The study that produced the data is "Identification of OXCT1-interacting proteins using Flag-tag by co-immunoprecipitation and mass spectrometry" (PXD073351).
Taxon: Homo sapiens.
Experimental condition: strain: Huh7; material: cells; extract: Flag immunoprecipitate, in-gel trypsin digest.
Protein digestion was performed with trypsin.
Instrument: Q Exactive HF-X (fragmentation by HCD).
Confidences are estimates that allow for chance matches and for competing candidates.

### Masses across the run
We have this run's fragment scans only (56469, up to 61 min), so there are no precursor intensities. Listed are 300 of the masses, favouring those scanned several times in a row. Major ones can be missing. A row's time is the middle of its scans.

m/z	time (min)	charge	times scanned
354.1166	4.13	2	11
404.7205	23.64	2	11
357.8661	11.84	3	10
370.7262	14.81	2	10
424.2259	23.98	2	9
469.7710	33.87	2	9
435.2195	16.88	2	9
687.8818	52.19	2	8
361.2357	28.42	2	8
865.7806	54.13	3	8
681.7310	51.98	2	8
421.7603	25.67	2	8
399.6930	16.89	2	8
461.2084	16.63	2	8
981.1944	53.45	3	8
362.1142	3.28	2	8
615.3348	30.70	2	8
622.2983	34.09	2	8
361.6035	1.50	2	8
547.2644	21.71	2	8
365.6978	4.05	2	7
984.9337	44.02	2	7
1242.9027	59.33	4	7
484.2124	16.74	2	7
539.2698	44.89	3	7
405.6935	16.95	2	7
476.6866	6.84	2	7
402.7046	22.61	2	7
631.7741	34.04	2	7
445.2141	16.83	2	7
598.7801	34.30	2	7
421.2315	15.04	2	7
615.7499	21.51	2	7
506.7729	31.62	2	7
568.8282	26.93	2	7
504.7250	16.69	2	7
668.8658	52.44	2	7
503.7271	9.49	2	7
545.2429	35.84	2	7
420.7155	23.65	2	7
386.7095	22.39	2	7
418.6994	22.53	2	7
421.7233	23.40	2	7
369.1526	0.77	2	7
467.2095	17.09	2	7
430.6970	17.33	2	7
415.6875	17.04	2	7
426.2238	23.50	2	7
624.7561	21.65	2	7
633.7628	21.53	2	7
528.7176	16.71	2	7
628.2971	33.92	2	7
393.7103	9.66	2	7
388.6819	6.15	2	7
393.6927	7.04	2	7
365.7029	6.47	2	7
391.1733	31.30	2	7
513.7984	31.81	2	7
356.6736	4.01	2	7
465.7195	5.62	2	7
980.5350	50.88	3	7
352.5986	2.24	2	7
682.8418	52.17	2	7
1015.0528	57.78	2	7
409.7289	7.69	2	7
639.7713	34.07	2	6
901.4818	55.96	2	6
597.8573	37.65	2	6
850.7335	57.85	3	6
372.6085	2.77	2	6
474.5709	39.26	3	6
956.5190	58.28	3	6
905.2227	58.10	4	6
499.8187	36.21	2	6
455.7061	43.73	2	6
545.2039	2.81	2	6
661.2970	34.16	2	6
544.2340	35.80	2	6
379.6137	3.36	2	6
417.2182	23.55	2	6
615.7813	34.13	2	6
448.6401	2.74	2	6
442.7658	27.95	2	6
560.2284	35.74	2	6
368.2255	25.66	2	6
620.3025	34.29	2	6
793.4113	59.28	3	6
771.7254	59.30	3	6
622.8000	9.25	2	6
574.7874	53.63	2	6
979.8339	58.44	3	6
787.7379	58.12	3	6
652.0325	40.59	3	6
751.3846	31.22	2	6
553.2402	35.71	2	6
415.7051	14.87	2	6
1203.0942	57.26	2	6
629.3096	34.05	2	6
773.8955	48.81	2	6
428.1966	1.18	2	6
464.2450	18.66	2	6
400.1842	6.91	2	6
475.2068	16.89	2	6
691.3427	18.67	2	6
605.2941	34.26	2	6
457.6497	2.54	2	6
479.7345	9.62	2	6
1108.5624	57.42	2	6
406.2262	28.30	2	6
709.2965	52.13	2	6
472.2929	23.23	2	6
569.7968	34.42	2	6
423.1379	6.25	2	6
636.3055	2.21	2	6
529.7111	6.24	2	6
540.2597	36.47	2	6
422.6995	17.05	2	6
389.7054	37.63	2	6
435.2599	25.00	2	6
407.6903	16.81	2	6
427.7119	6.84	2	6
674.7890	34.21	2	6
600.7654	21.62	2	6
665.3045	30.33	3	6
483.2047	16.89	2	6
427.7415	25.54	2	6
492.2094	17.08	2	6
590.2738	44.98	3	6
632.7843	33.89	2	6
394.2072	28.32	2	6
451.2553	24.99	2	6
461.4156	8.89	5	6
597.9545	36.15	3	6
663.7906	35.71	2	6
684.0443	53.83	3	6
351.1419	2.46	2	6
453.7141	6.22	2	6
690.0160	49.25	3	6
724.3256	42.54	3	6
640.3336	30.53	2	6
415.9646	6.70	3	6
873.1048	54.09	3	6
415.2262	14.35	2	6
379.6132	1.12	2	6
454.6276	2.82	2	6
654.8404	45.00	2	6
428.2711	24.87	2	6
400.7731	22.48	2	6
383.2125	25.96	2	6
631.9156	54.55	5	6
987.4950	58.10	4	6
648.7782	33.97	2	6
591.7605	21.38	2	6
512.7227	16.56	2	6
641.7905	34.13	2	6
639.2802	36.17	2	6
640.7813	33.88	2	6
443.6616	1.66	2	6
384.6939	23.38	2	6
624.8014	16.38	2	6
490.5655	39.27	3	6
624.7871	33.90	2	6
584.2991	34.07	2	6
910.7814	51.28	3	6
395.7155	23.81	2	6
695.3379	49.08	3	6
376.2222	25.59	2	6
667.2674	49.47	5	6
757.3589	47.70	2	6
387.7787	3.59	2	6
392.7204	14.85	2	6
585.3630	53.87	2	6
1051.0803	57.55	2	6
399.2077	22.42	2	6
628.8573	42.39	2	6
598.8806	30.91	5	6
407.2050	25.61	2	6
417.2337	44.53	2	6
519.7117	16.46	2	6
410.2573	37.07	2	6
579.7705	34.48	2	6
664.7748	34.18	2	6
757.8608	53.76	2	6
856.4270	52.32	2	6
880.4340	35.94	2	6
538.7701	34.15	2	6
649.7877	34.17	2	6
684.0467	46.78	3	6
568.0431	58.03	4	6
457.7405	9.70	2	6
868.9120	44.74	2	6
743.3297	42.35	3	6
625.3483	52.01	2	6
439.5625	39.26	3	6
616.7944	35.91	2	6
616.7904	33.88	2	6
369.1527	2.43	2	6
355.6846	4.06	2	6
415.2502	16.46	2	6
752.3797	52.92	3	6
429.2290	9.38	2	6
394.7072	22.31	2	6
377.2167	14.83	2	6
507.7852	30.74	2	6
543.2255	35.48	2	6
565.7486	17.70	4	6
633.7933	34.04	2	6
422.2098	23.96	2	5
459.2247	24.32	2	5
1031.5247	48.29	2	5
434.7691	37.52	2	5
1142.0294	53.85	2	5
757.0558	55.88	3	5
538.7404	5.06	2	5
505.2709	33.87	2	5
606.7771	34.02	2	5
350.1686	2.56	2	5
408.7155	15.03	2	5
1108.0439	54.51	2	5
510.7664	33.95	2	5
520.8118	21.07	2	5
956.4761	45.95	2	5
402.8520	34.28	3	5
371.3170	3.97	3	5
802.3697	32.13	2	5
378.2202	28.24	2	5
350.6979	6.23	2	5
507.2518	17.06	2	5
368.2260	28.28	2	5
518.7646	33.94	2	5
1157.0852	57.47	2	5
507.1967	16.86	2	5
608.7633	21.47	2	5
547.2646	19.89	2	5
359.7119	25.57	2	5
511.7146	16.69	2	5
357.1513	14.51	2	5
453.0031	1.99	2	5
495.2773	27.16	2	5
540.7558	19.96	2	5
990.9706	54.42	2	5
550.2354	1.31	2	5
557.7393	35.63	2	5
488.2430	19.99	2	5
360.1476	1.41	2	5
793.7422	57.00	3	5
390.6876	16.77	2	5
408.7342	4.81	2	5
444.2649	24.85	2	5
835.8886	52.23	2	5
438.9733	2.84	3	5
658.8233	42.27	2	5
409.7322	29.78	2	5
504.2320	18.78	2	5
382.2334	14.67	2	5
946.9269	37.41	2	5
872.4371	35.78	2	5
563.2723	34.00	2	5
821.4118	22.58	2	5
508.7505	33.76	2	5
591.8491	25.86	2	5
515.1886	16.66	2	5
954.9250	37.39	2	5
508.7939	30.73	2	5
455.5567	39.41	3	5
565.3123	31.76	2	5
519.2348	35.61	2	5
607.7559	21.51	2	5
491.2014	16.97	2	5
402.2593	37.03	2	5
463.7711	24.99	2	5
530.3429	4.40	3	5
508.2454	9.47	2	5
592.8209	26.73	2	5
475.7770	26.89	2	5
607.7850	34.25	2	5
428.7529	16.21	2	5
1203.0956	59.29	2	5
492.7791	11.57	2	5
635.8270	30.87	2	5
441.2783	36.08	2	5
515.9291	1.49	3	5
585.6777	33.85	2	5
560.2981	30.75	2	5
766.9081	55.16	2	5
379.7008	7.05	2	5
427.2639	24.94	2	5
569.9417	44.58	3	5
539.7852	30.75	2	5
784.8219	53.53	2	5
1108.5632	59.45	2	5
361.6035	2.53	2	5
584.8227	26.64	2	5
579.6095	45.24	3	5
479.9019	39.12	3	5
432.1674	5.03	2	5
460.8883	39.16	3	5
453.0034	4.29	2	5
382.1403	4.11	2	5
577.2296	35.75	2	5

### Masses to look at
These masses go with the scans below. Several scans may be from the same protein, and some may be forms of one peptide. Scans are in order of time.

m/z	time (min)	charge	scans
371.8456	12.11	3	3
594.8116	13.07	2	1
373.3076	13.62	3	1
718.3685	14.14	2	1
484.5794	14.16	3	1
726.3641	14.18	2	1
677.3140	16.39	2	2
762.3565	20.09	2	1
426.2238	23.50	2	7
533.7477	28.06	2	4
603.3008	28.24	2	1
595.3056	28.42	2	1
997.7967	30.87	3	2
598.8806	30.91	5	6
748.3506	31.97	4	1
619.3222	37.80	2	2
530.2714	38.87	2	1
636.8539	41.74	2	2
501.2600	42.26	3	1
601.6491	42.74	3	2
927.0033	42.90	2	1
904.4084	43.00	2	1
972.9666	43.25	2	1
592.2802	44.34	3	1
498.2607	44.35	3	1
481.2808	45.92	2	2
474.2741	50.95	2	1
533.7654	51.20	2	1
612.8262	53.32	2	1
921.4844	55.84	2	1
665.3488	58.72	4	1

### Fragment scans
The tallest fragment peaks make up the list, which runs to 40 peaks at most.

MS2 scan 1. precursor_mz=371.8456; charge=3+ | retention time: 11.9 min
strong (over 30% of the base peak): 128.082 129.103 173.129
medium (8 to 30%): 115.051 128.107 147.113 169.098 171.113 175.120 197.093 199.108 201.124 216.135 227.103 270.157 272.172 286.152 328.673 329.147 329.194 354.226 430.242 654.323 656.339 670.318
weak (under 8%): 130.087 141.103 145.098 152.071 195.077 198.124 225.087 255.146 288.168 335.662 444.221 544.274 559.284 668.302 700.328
Hits:
1. (ac)-AASPGSGSANPR | 65%
2. EEAPQSEAPR | 15%
Another sequence also explains some of the peaks.
From: CREB-regulated transcription coactivator 3 (CRTC3, Q6UUV7), if the peptide is right
Peak assignments (best match): 175.120 y(1), 255.146 y(2)-NH3, 272.172 y(2), 335.662 y(7)-H2O++, 544.274 y(5), 670.318 y(7)-H2O

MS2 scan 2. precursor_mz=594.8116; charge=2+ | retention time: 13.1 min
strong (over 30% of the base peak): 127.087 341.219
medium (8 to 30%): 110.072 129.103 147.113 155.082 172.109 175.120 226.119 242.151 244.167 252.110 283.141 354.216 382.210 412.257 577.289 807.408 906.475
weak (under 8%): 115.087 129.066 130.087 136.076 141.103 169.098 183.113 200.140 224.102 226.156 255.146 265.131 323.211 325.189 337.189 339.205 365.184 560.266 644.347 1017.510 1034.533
Hits:
1. GPQVYTMAPPK | 99%
Peak assignments: 127.087 a(2), 129.103 y(1)-H2O, 130.087 y(1)-NH3, 136.076 imm Y, 141.103 internal AP-CO, 147.113 y(1), 155.082 b(2), 169.098 internal AP, 226.119 internal PQ, 226.156 y(2)-H2O, 244.167 y(2), 255.146 a(3), 265.131 b(3)-H2O, 283.141 b(3), 323.211 y(3)-H2O, 325.189 internal PQV, 341.219 y(3), 354.216 a(4), 365.184 b(4)-NH3, 382.210 b(4), 412.257 y(4), 644.347 y(6), 807.408 y(7), 906.475 y(8), 1017.510 y(9)-NH3, 1034.533 y(9)

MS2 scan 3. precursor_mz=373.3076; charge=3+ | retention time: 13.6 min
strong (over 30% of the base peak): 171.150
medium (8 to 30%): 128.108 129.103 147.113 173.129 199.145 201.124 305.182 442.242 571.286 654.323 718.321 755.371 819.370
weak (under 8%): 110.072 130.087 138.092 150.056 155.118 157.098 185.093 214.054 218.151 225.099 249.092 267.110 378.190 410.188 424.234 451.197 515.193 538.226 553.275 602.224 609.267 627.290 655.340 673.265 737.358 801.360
Hits: no peptide assigned
Several fragments fit a peptide of similar m/z: VVVTM(ox)EHSAK (3+), giving 147.113 y(1), 199.145 b(2), 218.151 y(2), 305.182 y(3), 442.242 y(4), 571.286 y(5), 718.321 y(6), 819.370 y(7)

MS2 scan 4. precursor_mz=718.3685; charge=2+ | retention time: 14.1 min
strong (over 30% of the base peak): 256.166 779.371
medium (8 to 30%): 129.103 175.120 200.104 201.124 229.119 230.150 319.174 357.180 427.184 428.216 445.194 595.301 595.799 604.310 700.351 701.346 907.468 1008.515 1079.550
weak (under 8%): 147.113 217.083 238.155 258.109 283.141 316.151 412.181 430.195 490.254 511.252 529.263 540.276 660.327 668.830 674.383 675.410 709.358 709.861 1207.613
Hits:
1. VEQATKPSFESGR | 99%
From: RNA-binding motif protein, X chromosome (RBMX, P38159)
Peak assignments: 175.120 y(1), 200.104 internal QA, 201.124 a(2), 217.083 internal ES, 229.119 b(2), 230.150 internal TK, 258.109 internal EQ, 319.174 y(3), 357.180 b(3), 428.216 b(4), 430.195 internal EQAT, 511.252 b(5)-H2O, 529.263 b(5), 540.276 y(10)++, 595.301 y(11)-H2O++, 595.799 y(11)-NH3++, 604.310 y(11)++, 668.830 y(12)++, 709.358 p-H2O++, 709.861 p-H2O++ isotope, 779.371 y(7), 907.468 y(8), 1008.515 y(9), 1079.550 y(10), 1207.613 y(11)

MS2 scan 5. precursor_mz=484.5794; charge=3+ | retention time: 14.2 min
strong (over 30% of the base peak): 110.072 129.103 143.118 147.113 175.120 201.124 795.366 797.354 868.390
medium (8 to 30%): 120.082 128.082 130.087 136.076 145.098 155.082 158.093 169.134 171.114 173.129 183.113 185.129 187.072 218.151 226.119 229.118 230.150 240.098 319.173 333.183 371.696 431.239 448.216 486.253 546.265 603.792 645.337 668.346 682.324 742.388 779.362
Relative to scan 4, this peptide measures about 15.99 Da heavier. The peaks in common include scan 4's b(2), y(1) and y(3). Moved by the same mass: that scan's y(7) to 795.366.
Hits:
1. VEQATKP(ox)SFESGR | 75%
From: RNA-binding motif protein, X chromosome (RBMX, P38159), if the peptide is right
Peak assignments: 120.082 imm F, 158.093 y(1)-NH3, 175.120 y(1), 201.124 a(2), 229.118 b(2), 319.173 y(3), 448.216 y(4), 603.792 y(11)-NH3++, 682.324 y(6), 795.366 y(7)

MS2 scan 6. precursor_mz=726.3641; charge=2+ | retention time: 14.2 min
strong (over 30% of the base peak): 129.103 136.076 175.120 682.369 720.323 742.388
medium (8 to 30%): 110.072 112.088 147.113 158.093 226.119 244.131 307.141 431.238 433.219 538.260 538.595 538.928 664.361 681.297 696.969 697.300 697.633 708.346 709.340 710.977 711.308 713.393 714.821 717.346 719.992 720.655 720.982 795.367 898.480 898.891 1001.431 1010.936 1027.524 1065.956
Hits:
1. GGGPGEPRGQQPASR at M+1 | 25%
2. VEQATKP(ox)SFESGR | 20%
Another sequence also explains some of the peaks.
Peak assignments (best match): 112.088 imm R-NH3, 158.093 y(1)-NH3, 175.120 y(1), 708.346 b(8), 717.346 p-NH3++

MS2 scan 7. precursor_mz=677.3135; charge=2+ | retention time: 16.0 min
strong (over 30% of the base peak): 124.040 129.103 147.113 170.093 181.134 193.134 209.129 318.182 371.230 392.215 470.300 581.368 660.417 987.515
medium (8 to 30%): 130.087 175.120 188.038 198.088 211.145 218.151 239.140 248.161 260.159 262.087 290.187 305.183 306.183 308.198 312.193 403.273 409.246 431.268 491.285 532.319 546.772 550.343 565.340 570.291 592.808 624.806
Hits: no peptide assigned

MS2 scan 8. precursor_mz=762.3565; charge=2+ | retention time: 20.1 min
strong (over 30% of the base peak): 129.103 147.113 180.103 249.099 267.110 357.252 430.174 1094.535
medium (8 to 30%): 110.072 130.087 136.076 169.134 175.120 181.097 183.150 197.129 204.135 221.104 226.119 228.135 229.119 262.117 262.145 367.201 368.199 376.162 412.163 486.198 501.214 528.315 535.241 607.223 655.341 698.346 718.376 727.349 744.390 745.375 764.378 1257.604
Hits:
1. EHYPNGVC(cam)TVYGK | 99%
From: F-actin-capping protein subunit alpha-2 (CAPZA2, P47755)
Peak assignments: 110.072 imm H, 129.103 y(1)-H2O, 130.087 y(1)-NH3, 136.076 imm Y, 147.113 y(1), 204.135 y(2), 249.099 b(2)-H2O, 267.110 b(2), 367.201 y(3), 412.163 b(3)-H2O, 430.174 b(3), 727.349 y(6), 1094.535 y(10), 1257.604 y(11)

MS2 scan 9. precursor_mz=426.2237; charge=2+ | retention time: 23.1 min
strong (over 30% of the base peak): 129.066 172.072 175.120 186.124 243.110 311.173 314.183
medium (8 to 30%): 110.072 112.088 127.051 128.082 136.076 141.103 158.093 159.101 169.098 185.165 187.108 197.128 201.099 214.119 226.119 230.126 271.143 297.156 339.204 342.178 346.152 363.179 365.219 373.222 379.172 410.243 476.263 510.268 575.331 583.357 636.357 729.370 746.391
Hits:
1. QNVTSFR | 80%
From: Ovostatin homolog 1 (OVOS1, Q6IE37), if the peptide is right
Peak assignments: 112.088 imm R-NH3, 158.093 y(1)-NH3, 175.120 y(1), 243.110 b(2), 314.183 a(3), 342.178 b(3), 510.268 y(4)

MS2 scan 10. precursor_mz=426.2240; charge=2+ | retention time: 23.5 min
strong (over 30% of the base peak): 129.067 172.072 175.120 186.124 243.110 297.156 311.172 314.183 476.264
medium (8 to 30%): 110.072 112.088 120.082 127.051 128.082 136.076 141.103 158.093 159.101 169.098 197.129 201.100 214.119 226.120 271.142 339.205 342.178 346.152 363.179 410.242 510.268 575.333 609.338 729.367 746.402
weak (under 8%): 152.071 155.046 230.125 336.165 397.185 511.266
Hits:
1. QNVTSFR | 75%
From: Ovostatin homolog 1 (OVOS1, Q6IE37), if the peptide is right
Peak assignments: 112.088 imm R-NH3, 120.082 imm F, 158.093 y(1)-NH3, 175.120 y(1), 243.110 b(2), 314.183 a(3), 342.178 b(3), 510.268 y(4), 609.338 y(5)

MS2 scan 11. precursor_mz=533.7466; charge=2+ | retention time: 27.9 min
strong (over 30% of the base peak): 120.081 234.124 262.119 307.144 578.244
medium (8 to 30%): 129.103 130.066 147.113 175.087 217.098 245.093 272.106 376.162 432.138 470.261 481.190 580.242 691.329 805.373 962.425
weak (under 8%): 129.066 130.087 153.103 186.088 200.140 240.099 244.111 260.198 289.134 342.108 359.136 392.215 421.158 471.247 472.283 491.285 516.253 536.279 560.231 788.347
Hits:
1. NFNVPM(cam)C(cam)K | 60%
From: Succinyl-CoA:3-ketoacid coenzyme A transferase 2, mitochondrial (OXCT2, Q9BYC2), if the peptide is right
Peak assignments: 120.081 imm F, 129.103 y(1)-H2O, 130.087 y(1)-NH3, 147.113 y(1), 234.124 a(2), 244.111 b(2)-H2O, 245.093 b(2)-NH3, 262.119 b(2), 289.134 y(2)-H2O, 307.144 y(2), 359.136 b(3)-NH3, 376.162 b(3), 691.329 y(5), 788.347 y(6)-NH3, 805.373 y(6)

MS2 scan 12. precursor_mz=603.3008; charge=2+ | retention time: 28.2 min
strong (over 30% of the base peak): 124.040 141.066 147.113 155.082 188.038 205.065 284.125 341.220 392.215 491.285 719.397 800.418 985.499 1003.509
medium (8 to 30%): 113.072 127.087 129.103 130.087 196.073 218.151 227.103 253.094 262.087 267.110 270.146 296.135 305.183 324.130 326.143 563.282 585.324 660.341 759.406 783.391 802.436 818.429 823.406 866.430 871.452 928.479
Relative to scan 2, the neutral mass is about 16.98 Da heavier. The peaks in common include that scan's b(2), y(1) and y(3).
Hits:
1. GPQ(deam)VYTM(ox)APPK | 99%
Peak assignments: 127.087 a(2), 129.103 y(1)-H2O, 130.087 y(1)-NH3, 147.113 y(1), 155.082 b(2), 284.125 b(3), 341.220 y(3), 660.341 y(6), 759.406 y(7)-CH4SO, 823.406 y(7)

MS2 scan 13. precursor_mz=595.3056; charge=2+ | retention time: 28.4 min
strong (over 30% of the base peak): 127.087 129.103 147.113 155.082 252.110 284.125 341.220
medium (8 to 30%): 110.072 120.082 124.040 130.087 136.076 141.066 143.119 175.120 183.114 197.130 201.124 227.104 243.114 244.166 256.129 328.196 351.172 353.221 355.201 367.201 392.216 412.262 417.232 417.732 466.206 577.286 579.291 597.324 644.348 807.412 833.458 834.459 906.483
Against scan 2, the neutral mass is about 0.99 Da heavier. Recurring here: that scan's b(2), y(1), y(2), y(3), y(4), y(6), y(7) and y(8). Shifted by that mass: that scan's b(3) to 284.125.
Hits:
1. GPQ(deam)VYTMAPPK | 99%
Peak assignments: 127.087 a(2), 129.103 y(1)-H2O, 130.087 y(1)-NH3, 136.076 imm Y, 147.113 y(1), 155.082 b(2), 227.104 internal PQ(deam), 244.166 y(2), 256.129 a(3), 284.125 b(3), 341.220 y(3), 412.262 y(4), 644.348 y(6), 807.412 y(7), 906.483 y(8)

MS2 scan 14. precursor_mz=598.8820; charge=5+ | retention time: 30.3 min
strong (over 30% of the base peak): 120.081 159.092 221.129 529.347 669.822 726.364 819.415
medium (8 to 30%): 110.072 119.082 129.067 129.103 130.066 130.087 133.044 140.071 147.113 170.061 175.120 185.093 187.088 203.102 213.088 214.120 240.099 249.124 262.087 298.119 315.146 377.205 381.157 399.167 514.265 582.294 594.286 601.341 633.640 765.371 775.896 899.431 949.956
Hits:
1. ETWQQGNTFTC(cam)SVLHEGLHNHHTEK | 90%
Peak assignments: 110.072 imm H, 120.081 imm F, 129.103 y(1)-H2O, 130.087 y(1)-NH3, 133.044 imm C(cam), 147.113 y(1), 159.092 imm W, 203.102 a(2), 213.088 b(2)-H2O, 249.124 y(4)-NH3++, 262.087 internal TC(cam), 315.146 internal WQ, 377.205 y(3), 399.167 b(3)-H2O, 514.265 y(4), 633.640 y(16)+++, 669.822 y(11)++, 726.364 y(12)++, 765.371 y(6), 775.896 y(13)++, 819.415 y(14)++, 899.431 y(15)++, 949.956 y(16)++

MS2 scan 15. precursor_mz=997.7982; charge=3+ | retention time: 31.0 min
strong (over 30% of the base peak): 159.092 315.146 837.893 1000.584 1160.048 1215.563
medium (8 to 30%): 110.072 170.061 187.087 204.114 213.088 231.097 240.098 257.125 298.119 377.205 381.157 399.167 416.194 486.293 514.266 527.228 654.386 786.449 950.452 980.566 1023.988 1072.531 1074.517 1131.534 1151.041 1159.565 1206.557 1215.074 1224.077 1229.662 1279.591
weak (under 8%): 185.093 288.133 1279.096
Hits:
1. ETWQQGNTFTC(cam)SVLHEGLHN(deam)HHTEK | 30%
Peak assignments: 110.072 imm H, 159.092 imm W, 213.088 b(2)-H2O, 231.097 b(2), 257.125 internal QQ, 377.205 y(3), 399.167 b(3)-H2O, 416.194 internal TWQ, 514.266 y(4), 527.228 b(4)-H2O, 950.452 y(16)++, 1023.988 y(17)++, 1074.517 y(18)++, 1131.534 y(19)++, 1151.041 y(20)-H2O++, 1160.048 y(20)++, 1215.074 y(21)-H2O++, 1215.563 y(21)-NH3++, 1224.077 y(21)++, 1279.096 y(22)-H2O++, 1279.591 y(22)-NH3++

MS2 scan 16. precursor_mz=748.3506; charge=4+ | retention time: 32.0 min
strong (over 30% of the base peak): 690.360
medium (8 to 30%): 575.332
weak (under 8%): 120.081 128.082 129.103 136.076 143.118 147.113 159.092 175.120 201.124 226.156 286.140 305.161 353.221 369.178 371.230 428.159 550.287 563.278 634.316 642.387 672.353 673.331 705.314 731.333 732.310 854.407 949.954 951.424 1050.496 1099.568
Hits:
1. ETWQQGNTFTC(cam)SVLHEGLHNHHTEK | 60%
Peak assignments: 120.081 imm F, 129.103 y(1)-H2O, 147.113 y(1), 159.092 imm W, 949.954 y(16)++, 951.424 b(16)-NH3++

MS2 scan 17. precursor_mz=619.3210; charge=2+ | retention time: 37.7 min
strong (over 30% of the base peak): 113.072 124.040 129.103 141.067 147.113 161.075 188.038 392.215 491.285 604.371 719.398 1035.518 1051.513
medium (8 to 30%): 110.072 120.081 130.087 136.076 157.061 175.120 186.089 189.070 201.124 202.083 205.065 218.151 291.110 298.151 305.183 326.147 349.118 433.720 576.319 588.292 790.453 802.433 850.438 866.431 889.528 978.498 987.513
Hits:
1. GTASMTLGC(cam)LVK | 90%
Peak assignments: 129.103 y(1)-H2O, 130.087 y(1)-NH3, 141.067 b(2)-H2O, 147.113 y(1), 576.319 y(5), 790.453 y(7)
Looks chimeric with: GM(ox)GGAMDLVSSAK (2+), giving 205.065 b(2), 218.151 y(2), 305.183 y(3), 392.215 y(4), 491.285 y(5), 604.371 y(6), 719.398 y(7), 850.438 y(8), 978.498 y(10), 1035.518 y(11)

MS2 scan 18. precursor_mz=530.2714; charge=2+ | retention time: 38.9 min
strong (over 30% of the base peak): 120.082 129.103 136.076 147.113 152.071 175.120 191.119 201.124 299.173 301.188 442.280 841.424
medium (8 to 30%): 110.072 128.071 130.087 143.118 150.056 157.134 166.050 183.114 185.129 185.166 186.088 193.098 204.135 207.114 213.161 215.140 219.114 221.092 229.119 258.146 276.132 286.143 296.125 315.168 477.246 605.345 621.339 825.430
Hits: no peptide assigned

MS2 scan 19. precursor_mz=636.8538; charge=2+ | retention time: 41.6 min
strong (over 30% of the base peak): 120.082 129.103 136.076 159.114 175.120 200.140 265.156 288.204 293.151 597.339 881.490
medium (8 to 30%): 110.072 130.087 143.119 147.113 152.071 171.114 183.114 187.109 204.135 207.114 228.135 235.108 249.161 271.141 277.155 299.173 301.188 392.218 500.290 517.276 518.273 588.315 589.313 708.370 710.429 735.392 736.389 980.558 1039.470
Hits: none found

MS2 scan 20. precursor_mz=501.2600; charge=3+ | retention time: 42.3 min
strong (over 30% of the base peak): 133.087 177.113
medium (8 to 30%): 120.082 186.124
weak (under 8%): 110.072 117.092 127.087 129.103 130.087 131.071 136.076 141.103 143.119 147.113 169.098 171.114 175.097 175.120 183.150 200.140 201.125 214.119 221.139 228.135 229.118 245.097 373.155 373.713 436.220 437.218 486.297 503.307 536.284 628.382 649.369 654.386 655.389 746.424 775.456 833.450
Hits:
1. NVNVQNFHISW(ox)K | 40%
From: Alpha-actinin-4 (ACTN4, O43707), if the peptide is right
Peak assignments: 110.072 imm H, 120.082 imm F, 129.103 y(1)-H2O, 130.087 y(1)-NH3, 147.113 y(1), 175.097 y(2)++, 186.124 a(2), 214.119 b(2), 436.220 y(3)

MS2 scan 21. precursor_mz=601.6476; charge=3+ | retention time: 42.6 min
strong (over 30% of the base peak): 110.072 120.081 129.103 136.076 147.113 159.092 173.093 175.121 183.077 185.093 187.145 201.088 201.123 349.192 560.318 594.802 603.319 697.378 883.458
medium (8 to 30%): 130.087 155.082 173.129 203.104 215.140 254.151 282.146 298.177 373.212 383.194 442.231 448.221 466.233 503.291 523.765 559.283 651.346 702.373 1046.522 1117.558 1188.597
Hits:
1. EAVTTIAAYWHGTQVR | 99%
From: a variant or close relative of Unconventional myosin-Ib (MYO1B, O43795)
Peak assignments: 110.072 imm H, 136.076 imm Y, 159.092 imm W, 173.093 a(2), 173.129 internal VT-CO, 175.121 y(1), 183.077 b(2)-H2O, 185.093 internal TT-H2O, 187.145 internal TI-CO, 201.088 b(2), 201.123 internal VT, 203.104 internal TT, 215.140 internal TI, 282.146 b(3)-H2O, 349.192 y(6)++, 373.212 internal AVTT, 383.194 b(4)-H2O, 442.231 y(7)++, 503.291 y(4), 523.765 y(8)++, 559.283 y(9)++, 560.318 y(5), 594.802 y(10)++, 651.346 y(11)++, 697.378 y(6), 883.458 y(7), 1046.522 y(8), 1117.558 y(9), 1188.597 y(10)

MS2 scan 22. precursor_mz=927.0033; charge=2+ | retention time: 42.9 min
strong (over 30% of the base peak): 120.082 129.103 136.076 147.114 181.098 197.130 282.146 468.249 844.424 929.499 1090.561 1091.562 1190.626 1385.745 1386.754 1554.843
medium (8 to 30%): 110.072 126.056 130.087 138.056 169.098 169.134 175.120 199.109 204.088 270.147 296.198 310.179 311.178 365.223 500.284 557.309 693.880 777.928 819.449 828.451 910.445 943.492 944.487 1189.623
Hits:
1. PTTPAPVVFVSAEQGGPAK | 90%
From: F-box only protein 46 (FBXO46, Q6PJ61)
Peak assignments: 120.082 imm F, 129.103 y(1)-H2O, 130.087 y(1)-NH3, 147.114 y(1), 181.098 b(2)-H2O, 199.109 b(2), 270.147 internal TPA, 282.146 b(3)-H2O, 296.198 internal PVV, 365.223 internal PAPV, 468.249 b(5), 557.309 y(6), 844.424 y(9), 943.492 y(10), 944.487 y(10) isotope, 1090.561 y(11), 1189.623 y(12), 1385.745 y(14)

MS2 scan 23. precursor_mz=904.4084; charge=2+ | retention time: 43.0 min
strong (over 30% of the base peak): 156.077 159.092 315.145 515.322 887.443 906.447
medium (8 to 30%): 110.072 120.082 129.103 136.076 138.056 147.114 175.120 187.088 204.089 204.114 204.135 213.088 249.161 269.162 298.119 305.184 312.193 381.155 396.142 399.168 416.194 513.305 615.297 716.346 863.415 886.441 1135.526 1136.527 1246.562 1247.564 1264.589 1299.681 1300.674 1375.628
Hits:
1. ETWQQGNTFTC(cam)SVLH | 90%
Peak assignments: 110.072 imm H, 120.082 imm F, 156.077 y(1), 159.092 imm W, 213.088 b(2)-H2O, 269.162 y(2), 399.168 b(3)-H2O, 416.194 internal TWQ, 615.297 y(5), 716.346 y(6), 863.415 y(7), 1135.526 y(10), 1136.527 y(10) isotope, 1246.562 y(11)-NH3, 1247.564 y(11)-NH3 isotope

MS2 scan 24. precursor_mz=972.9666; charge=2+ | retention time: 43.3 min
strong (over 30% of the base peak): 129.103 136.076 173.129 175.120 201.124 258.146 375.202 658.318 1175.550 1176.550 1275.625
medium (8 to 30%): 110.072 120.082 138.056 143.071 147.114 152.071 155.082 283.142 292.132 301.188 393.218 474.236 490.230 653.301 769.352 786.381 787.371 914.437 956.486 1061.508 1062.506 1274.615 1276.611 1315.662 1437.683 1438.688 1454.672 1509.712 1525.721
Hits: unknown

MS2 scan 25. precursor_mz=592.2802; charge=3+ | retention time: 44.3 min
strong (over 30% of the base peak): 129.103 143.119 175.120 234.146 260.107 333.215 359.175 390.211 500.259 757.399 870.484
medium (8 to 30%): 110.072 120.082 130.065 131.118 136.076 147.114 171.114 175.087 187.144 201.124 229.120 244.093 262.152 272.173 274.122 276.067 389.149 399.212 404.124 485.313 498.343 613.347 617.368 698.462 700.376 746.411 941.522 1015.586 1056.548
Hits:
1. IC(cam)DQW(ox)DALGSLTHSR | 75%
From: Alpha-actinin-4 (ACTN4, O43707), if the peptide is right
Peak assignments: 110.072 imm H, 175.120 y(1), 262.152 y(2), 274.122 b(2), 389.149 b(3), 399.212 y(3), 404.124 internal C(cam)DQ, 500.259 y(4), 613.347 y(5), 700.376 y(6), 757.399 y(7), 870.484 y(8), 941.522 y(9), 1056.548 y(10)

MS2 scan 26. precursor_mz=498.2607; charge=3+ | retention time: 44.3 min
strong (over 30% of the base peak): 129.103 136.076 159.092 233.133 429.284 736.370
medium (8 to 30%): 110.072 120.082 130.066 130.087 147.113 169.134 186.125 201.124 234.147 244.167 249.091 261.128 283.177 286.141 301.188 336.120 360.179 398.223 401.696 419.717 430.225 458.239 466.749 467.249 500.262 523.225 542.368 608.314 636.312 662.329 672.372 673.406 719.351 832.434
Hits:
1. YGDLANWMIPGKK | 90%
From: Succinyl-CoA:3-ketoacid coenzyme A transferase 2, mitochondrial (OXCT2, Q9BYC2)
Peak assignments: 129.103 y(1)-H2O, 130.087 y(1)-NH3, 136.076 imm Y, 147.113 y(1), 159.092 imm W, 283.177 internal PGK, 286.141 internal GDL, 336.120 b(3), 429.284 y(4), 542.368 y(5), 673.406 y(6)

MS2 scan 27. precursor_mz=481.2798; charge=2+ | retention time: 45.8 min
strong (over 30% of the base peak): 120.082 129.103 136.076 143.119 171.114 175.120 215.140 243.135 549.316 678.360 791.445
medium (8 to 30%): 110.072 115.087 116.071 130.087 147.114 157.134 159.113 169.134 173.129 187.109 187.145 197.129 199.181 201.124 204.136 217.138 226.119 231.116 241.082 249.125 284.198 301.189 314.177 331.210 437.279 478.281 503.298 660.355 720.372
Hits:
1. GIIEAFGVR | 99%
From: F-box only protein 46 (FBXO46, Q6PJ61)
Peak assignments: 120.082 imm F, 143.119 a(2), 171.114 b(2), 175.120 y(1), 215.140 internal IE-CO, 243.135 internal IE, 284.198 b(3), 331.210 y(3), 478.281 y(4), 549.316 y(5), 660.355 y(6)-H2O, 678.360 y(6), 791.445 y(7)

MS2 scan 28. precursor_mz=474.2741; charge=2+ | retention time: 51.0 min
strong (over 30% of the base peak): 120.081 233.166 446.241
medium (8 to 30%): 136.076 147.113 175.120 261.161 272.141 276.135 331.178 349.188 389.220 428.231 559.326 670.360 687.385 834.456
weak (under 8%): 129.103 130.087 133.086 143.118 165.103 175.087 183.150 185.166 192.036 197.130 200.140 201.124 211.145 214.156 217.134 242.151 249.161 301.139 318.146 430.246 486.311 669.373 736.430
Hits:
1. IFQGQINK | 99%
From: Adenylate cyclase type 10 (ADCY10, Q96PN6)
Peak assignments: 120.081 imm F, 129.103 y(1)-H2O, 130.087 y(1)-NH3, 147.113 y(1), 214.156 internal QI-CO, 233.166 a(2), 242.151 internal QI, 261.161 b(2), 276.135 internal FQ, 389.220 b(3), 428.231 b(4)-H2O, 446.241 b(4), 559.326 y(5), 669.373 b(6)-H2O, 670.360 b(6)-NH3, 687.385 b(6), 834.456 y(7)

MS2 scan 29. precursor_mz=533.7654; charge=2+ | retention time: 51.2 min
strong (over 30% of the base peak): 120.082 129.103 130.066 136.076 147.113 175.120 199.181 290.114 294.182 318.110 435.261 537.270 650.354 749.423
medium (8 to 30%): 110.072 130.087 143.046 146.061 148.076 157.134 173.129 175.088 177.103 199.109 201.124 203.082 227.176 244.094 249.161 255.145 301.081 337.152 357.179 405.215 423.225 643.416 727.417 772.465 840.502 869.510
Hits:
1. DW(ox)VLNEFK | 75%
From: Probable ATP-dependent RNA helicase DDX5 (DDX5, P17844), if the peptide is right
Peak assignments: 120.082 imm F, 129.103 y(1)-H2O, 130.087 y(1)-NH3, 147.113 y(1), 244.094 internal NE, 290.114 a(2), 294.182 y(2), 318.110 b(2), 357.179 internal LNE, 405.215 y(3)-H2O, 423.225 y(3), 537.270 y(4), 650.354 y(5), 749.423 y(6)

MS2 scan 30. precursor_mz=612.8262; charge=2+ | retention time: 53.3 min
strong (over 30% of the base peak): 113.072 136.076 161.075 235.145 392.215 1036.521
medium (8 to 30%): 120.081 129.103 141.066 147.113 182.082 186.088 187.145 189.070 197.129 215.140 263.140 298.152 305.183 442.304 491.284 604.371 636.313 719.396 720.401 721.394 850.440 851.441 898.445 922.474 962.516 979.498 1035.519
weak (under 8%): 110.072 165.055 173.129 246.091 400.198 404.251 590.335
Hits:
1. VYGALMWSLGK | 65%
From: EH domain-containing protein 4 (EHD4, Q9H223) (or a close relative), if the peptide is right
Peak assignments: 129.103 y(1)-H2O, 136.076 imm Y, 147.113 y(1), 235.145 a(2), 263.140 b(2), 404.251 y(4), 590.335 y(5), 962.516 y(9)
Looks chimeric with: GMGGAMDLVSSAK (2+), giving 189.070 b(2), 246.091 b(3), 305.183 y(3), 392.215 y(4), 491.284 y(5), 604.371 y(6), 719.396 y(7), 850.440 y(8), 1035.519 y(11)

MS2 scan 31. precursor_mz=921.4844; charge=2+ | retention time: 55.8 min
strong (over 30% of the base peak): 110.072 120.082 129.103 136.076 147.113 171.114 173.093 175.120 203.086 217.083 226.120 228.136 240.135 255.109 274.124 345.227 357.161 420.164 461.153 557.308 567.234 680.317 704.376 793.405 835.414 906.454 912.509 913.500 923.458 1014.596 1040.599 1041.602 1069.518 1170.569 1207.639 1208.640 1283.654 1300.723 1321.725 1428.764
Hits:
1. MAATFIGNSTAIQELFK | 90%
From: Tubulin beta-4A chain (TUBB4A, P04350)
Peak assignments: 120.082 imm F, 129.103 y(1)-H2O, 147.113 y(1), 203.086 b(2), 274.124 b(3), 357.161 b(4)-H2O, 1207.639 y(11), 1208.640 y(11) isotope

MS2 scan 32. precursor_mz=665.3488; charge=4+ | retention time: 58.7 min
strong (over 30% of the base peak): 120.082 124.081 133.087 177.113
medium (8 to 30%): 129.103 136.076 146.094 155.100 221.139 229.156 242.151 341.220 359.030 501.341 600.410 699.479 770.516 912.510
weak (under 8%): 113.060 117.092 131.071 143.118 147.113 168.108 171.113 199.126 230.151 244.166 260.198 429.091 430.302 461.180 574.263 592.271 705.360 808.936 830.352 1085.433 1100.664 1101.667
Hits:
1. NAM(ox)QIVGFMDHEAESVLAVVAAVLK | 90%
From: Unconventional myosin-Ib (MYO1B, O43795)
Peak assignments: 120.082 imm F, 129.103 y(1)-H2O, 147.113 y(1), 242.151 internal VAA, 260.198 y(2), 341.220 internal QIV, 430.302 y(4), 461.180 b(4), 501.341 y(5), 574.263 b(5), 600.410 y(6), 699.479 y(7), 770.516 y(8), 830.352 b(15)-NH3++

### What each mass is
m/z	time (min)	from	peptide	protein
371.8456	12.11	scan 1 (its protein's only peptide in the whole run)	(ac)-AASPGSGSANPR (uncertain)	CRTC3, if the peptide is right (rests on one peptide)
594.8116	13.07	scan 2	GPQVYTMAPPK	-
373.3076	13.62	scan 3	unlabelled	-
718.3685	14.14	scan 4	VEQATKPSFESGR	RBMX
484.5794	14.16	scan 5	VEQATKP(ox)SFESGR (uncertain)	RBMX, if the peptide is right
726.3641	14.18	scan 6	GGGPGEPRGQQPASR at M+1 (only a guess)	-
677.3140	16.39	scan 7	unlabelled	-
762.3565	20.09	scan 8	EHYPNGVC(cam)TVYGK	CAPZA2
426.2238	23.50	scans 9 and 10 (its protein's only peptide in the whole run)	QNVTSFR (uncertain)	OVOS1, if the peptide is right (rests on one peptide)
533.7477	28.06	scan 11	NFNVPM(cam)C(cam)K (uncertain)	OXCT2, if the peptide is right
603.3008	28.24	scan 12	GPQ(deam)VYTM(ox)APPK	-
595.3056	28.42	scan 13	GPQ(deam)VYTMAPPK	-
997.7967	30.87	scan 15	ETWQQGNTFTC(cam)SVLHEGLHN(deam)HHTEK (only a guess)	-
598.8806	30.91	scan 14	ETWQQGNTFTC(cam)SVLHEGLHNHHTEK	-
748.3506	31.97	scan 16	ETWQQGNTFTC(cam)SVLHEGLHNHHTEK (uncertain)	-
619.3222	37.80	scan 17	GTASMTLGC(cam)LVK	-
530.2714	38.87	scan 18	unlabelled	-
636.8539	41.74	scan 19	unlabelled	-
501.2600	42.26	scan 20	NVNVQNFHISW(ox)K (only a guess)	ACTN4, if the peptide is right
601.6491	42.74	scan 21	EAVTTIAAYWHGTQVR	a variant or close relative of MYO1B
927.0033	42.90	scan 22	PTTPAPVVFVSAEQGGPAK	FBXO46
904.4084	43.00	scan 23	ETWQQGNTFTC(cam)SVLH	-
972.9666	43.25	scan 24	unlabelled	-
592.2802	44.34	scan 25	IC(cam)DQW(ox)DALGSLTHSR (uncertain)	ACTN4, if the peptide is right
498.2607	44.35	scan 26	YGDLANWMIPGKK	OXCT2
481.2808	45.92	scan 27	GIIEAFGVR	FBXO46
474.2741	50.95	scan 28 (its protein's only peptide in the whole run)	IFQGQINK	ADCY10 (rests on one peptide)
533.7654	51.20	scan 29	DW(ox)VLNEFK (uncertain)	DDX5, if the peptide is right
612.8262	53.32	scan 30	VYGALMWSLGK (uncertain)	EHD4 (or a close relative), if the peptide is right
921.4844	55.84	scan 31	MAATFIGNSTAIQELFK	TUBB4A
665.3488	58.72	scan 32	NAM(ox)QIVGFMDHEAESVLAVVAAVLK	MYO1B

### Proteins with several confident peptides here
- Scans 21 and 32: 2 peptides of Unconventional myosin-Ib (MYO1B, O43795) or of its close relatives.
- Scans 22 and 27: 2 peptides of F-box only protein 46 (FBXO46, Q6PJ61). These scans cover residues 193-211 and 505-513 of its 603 residues.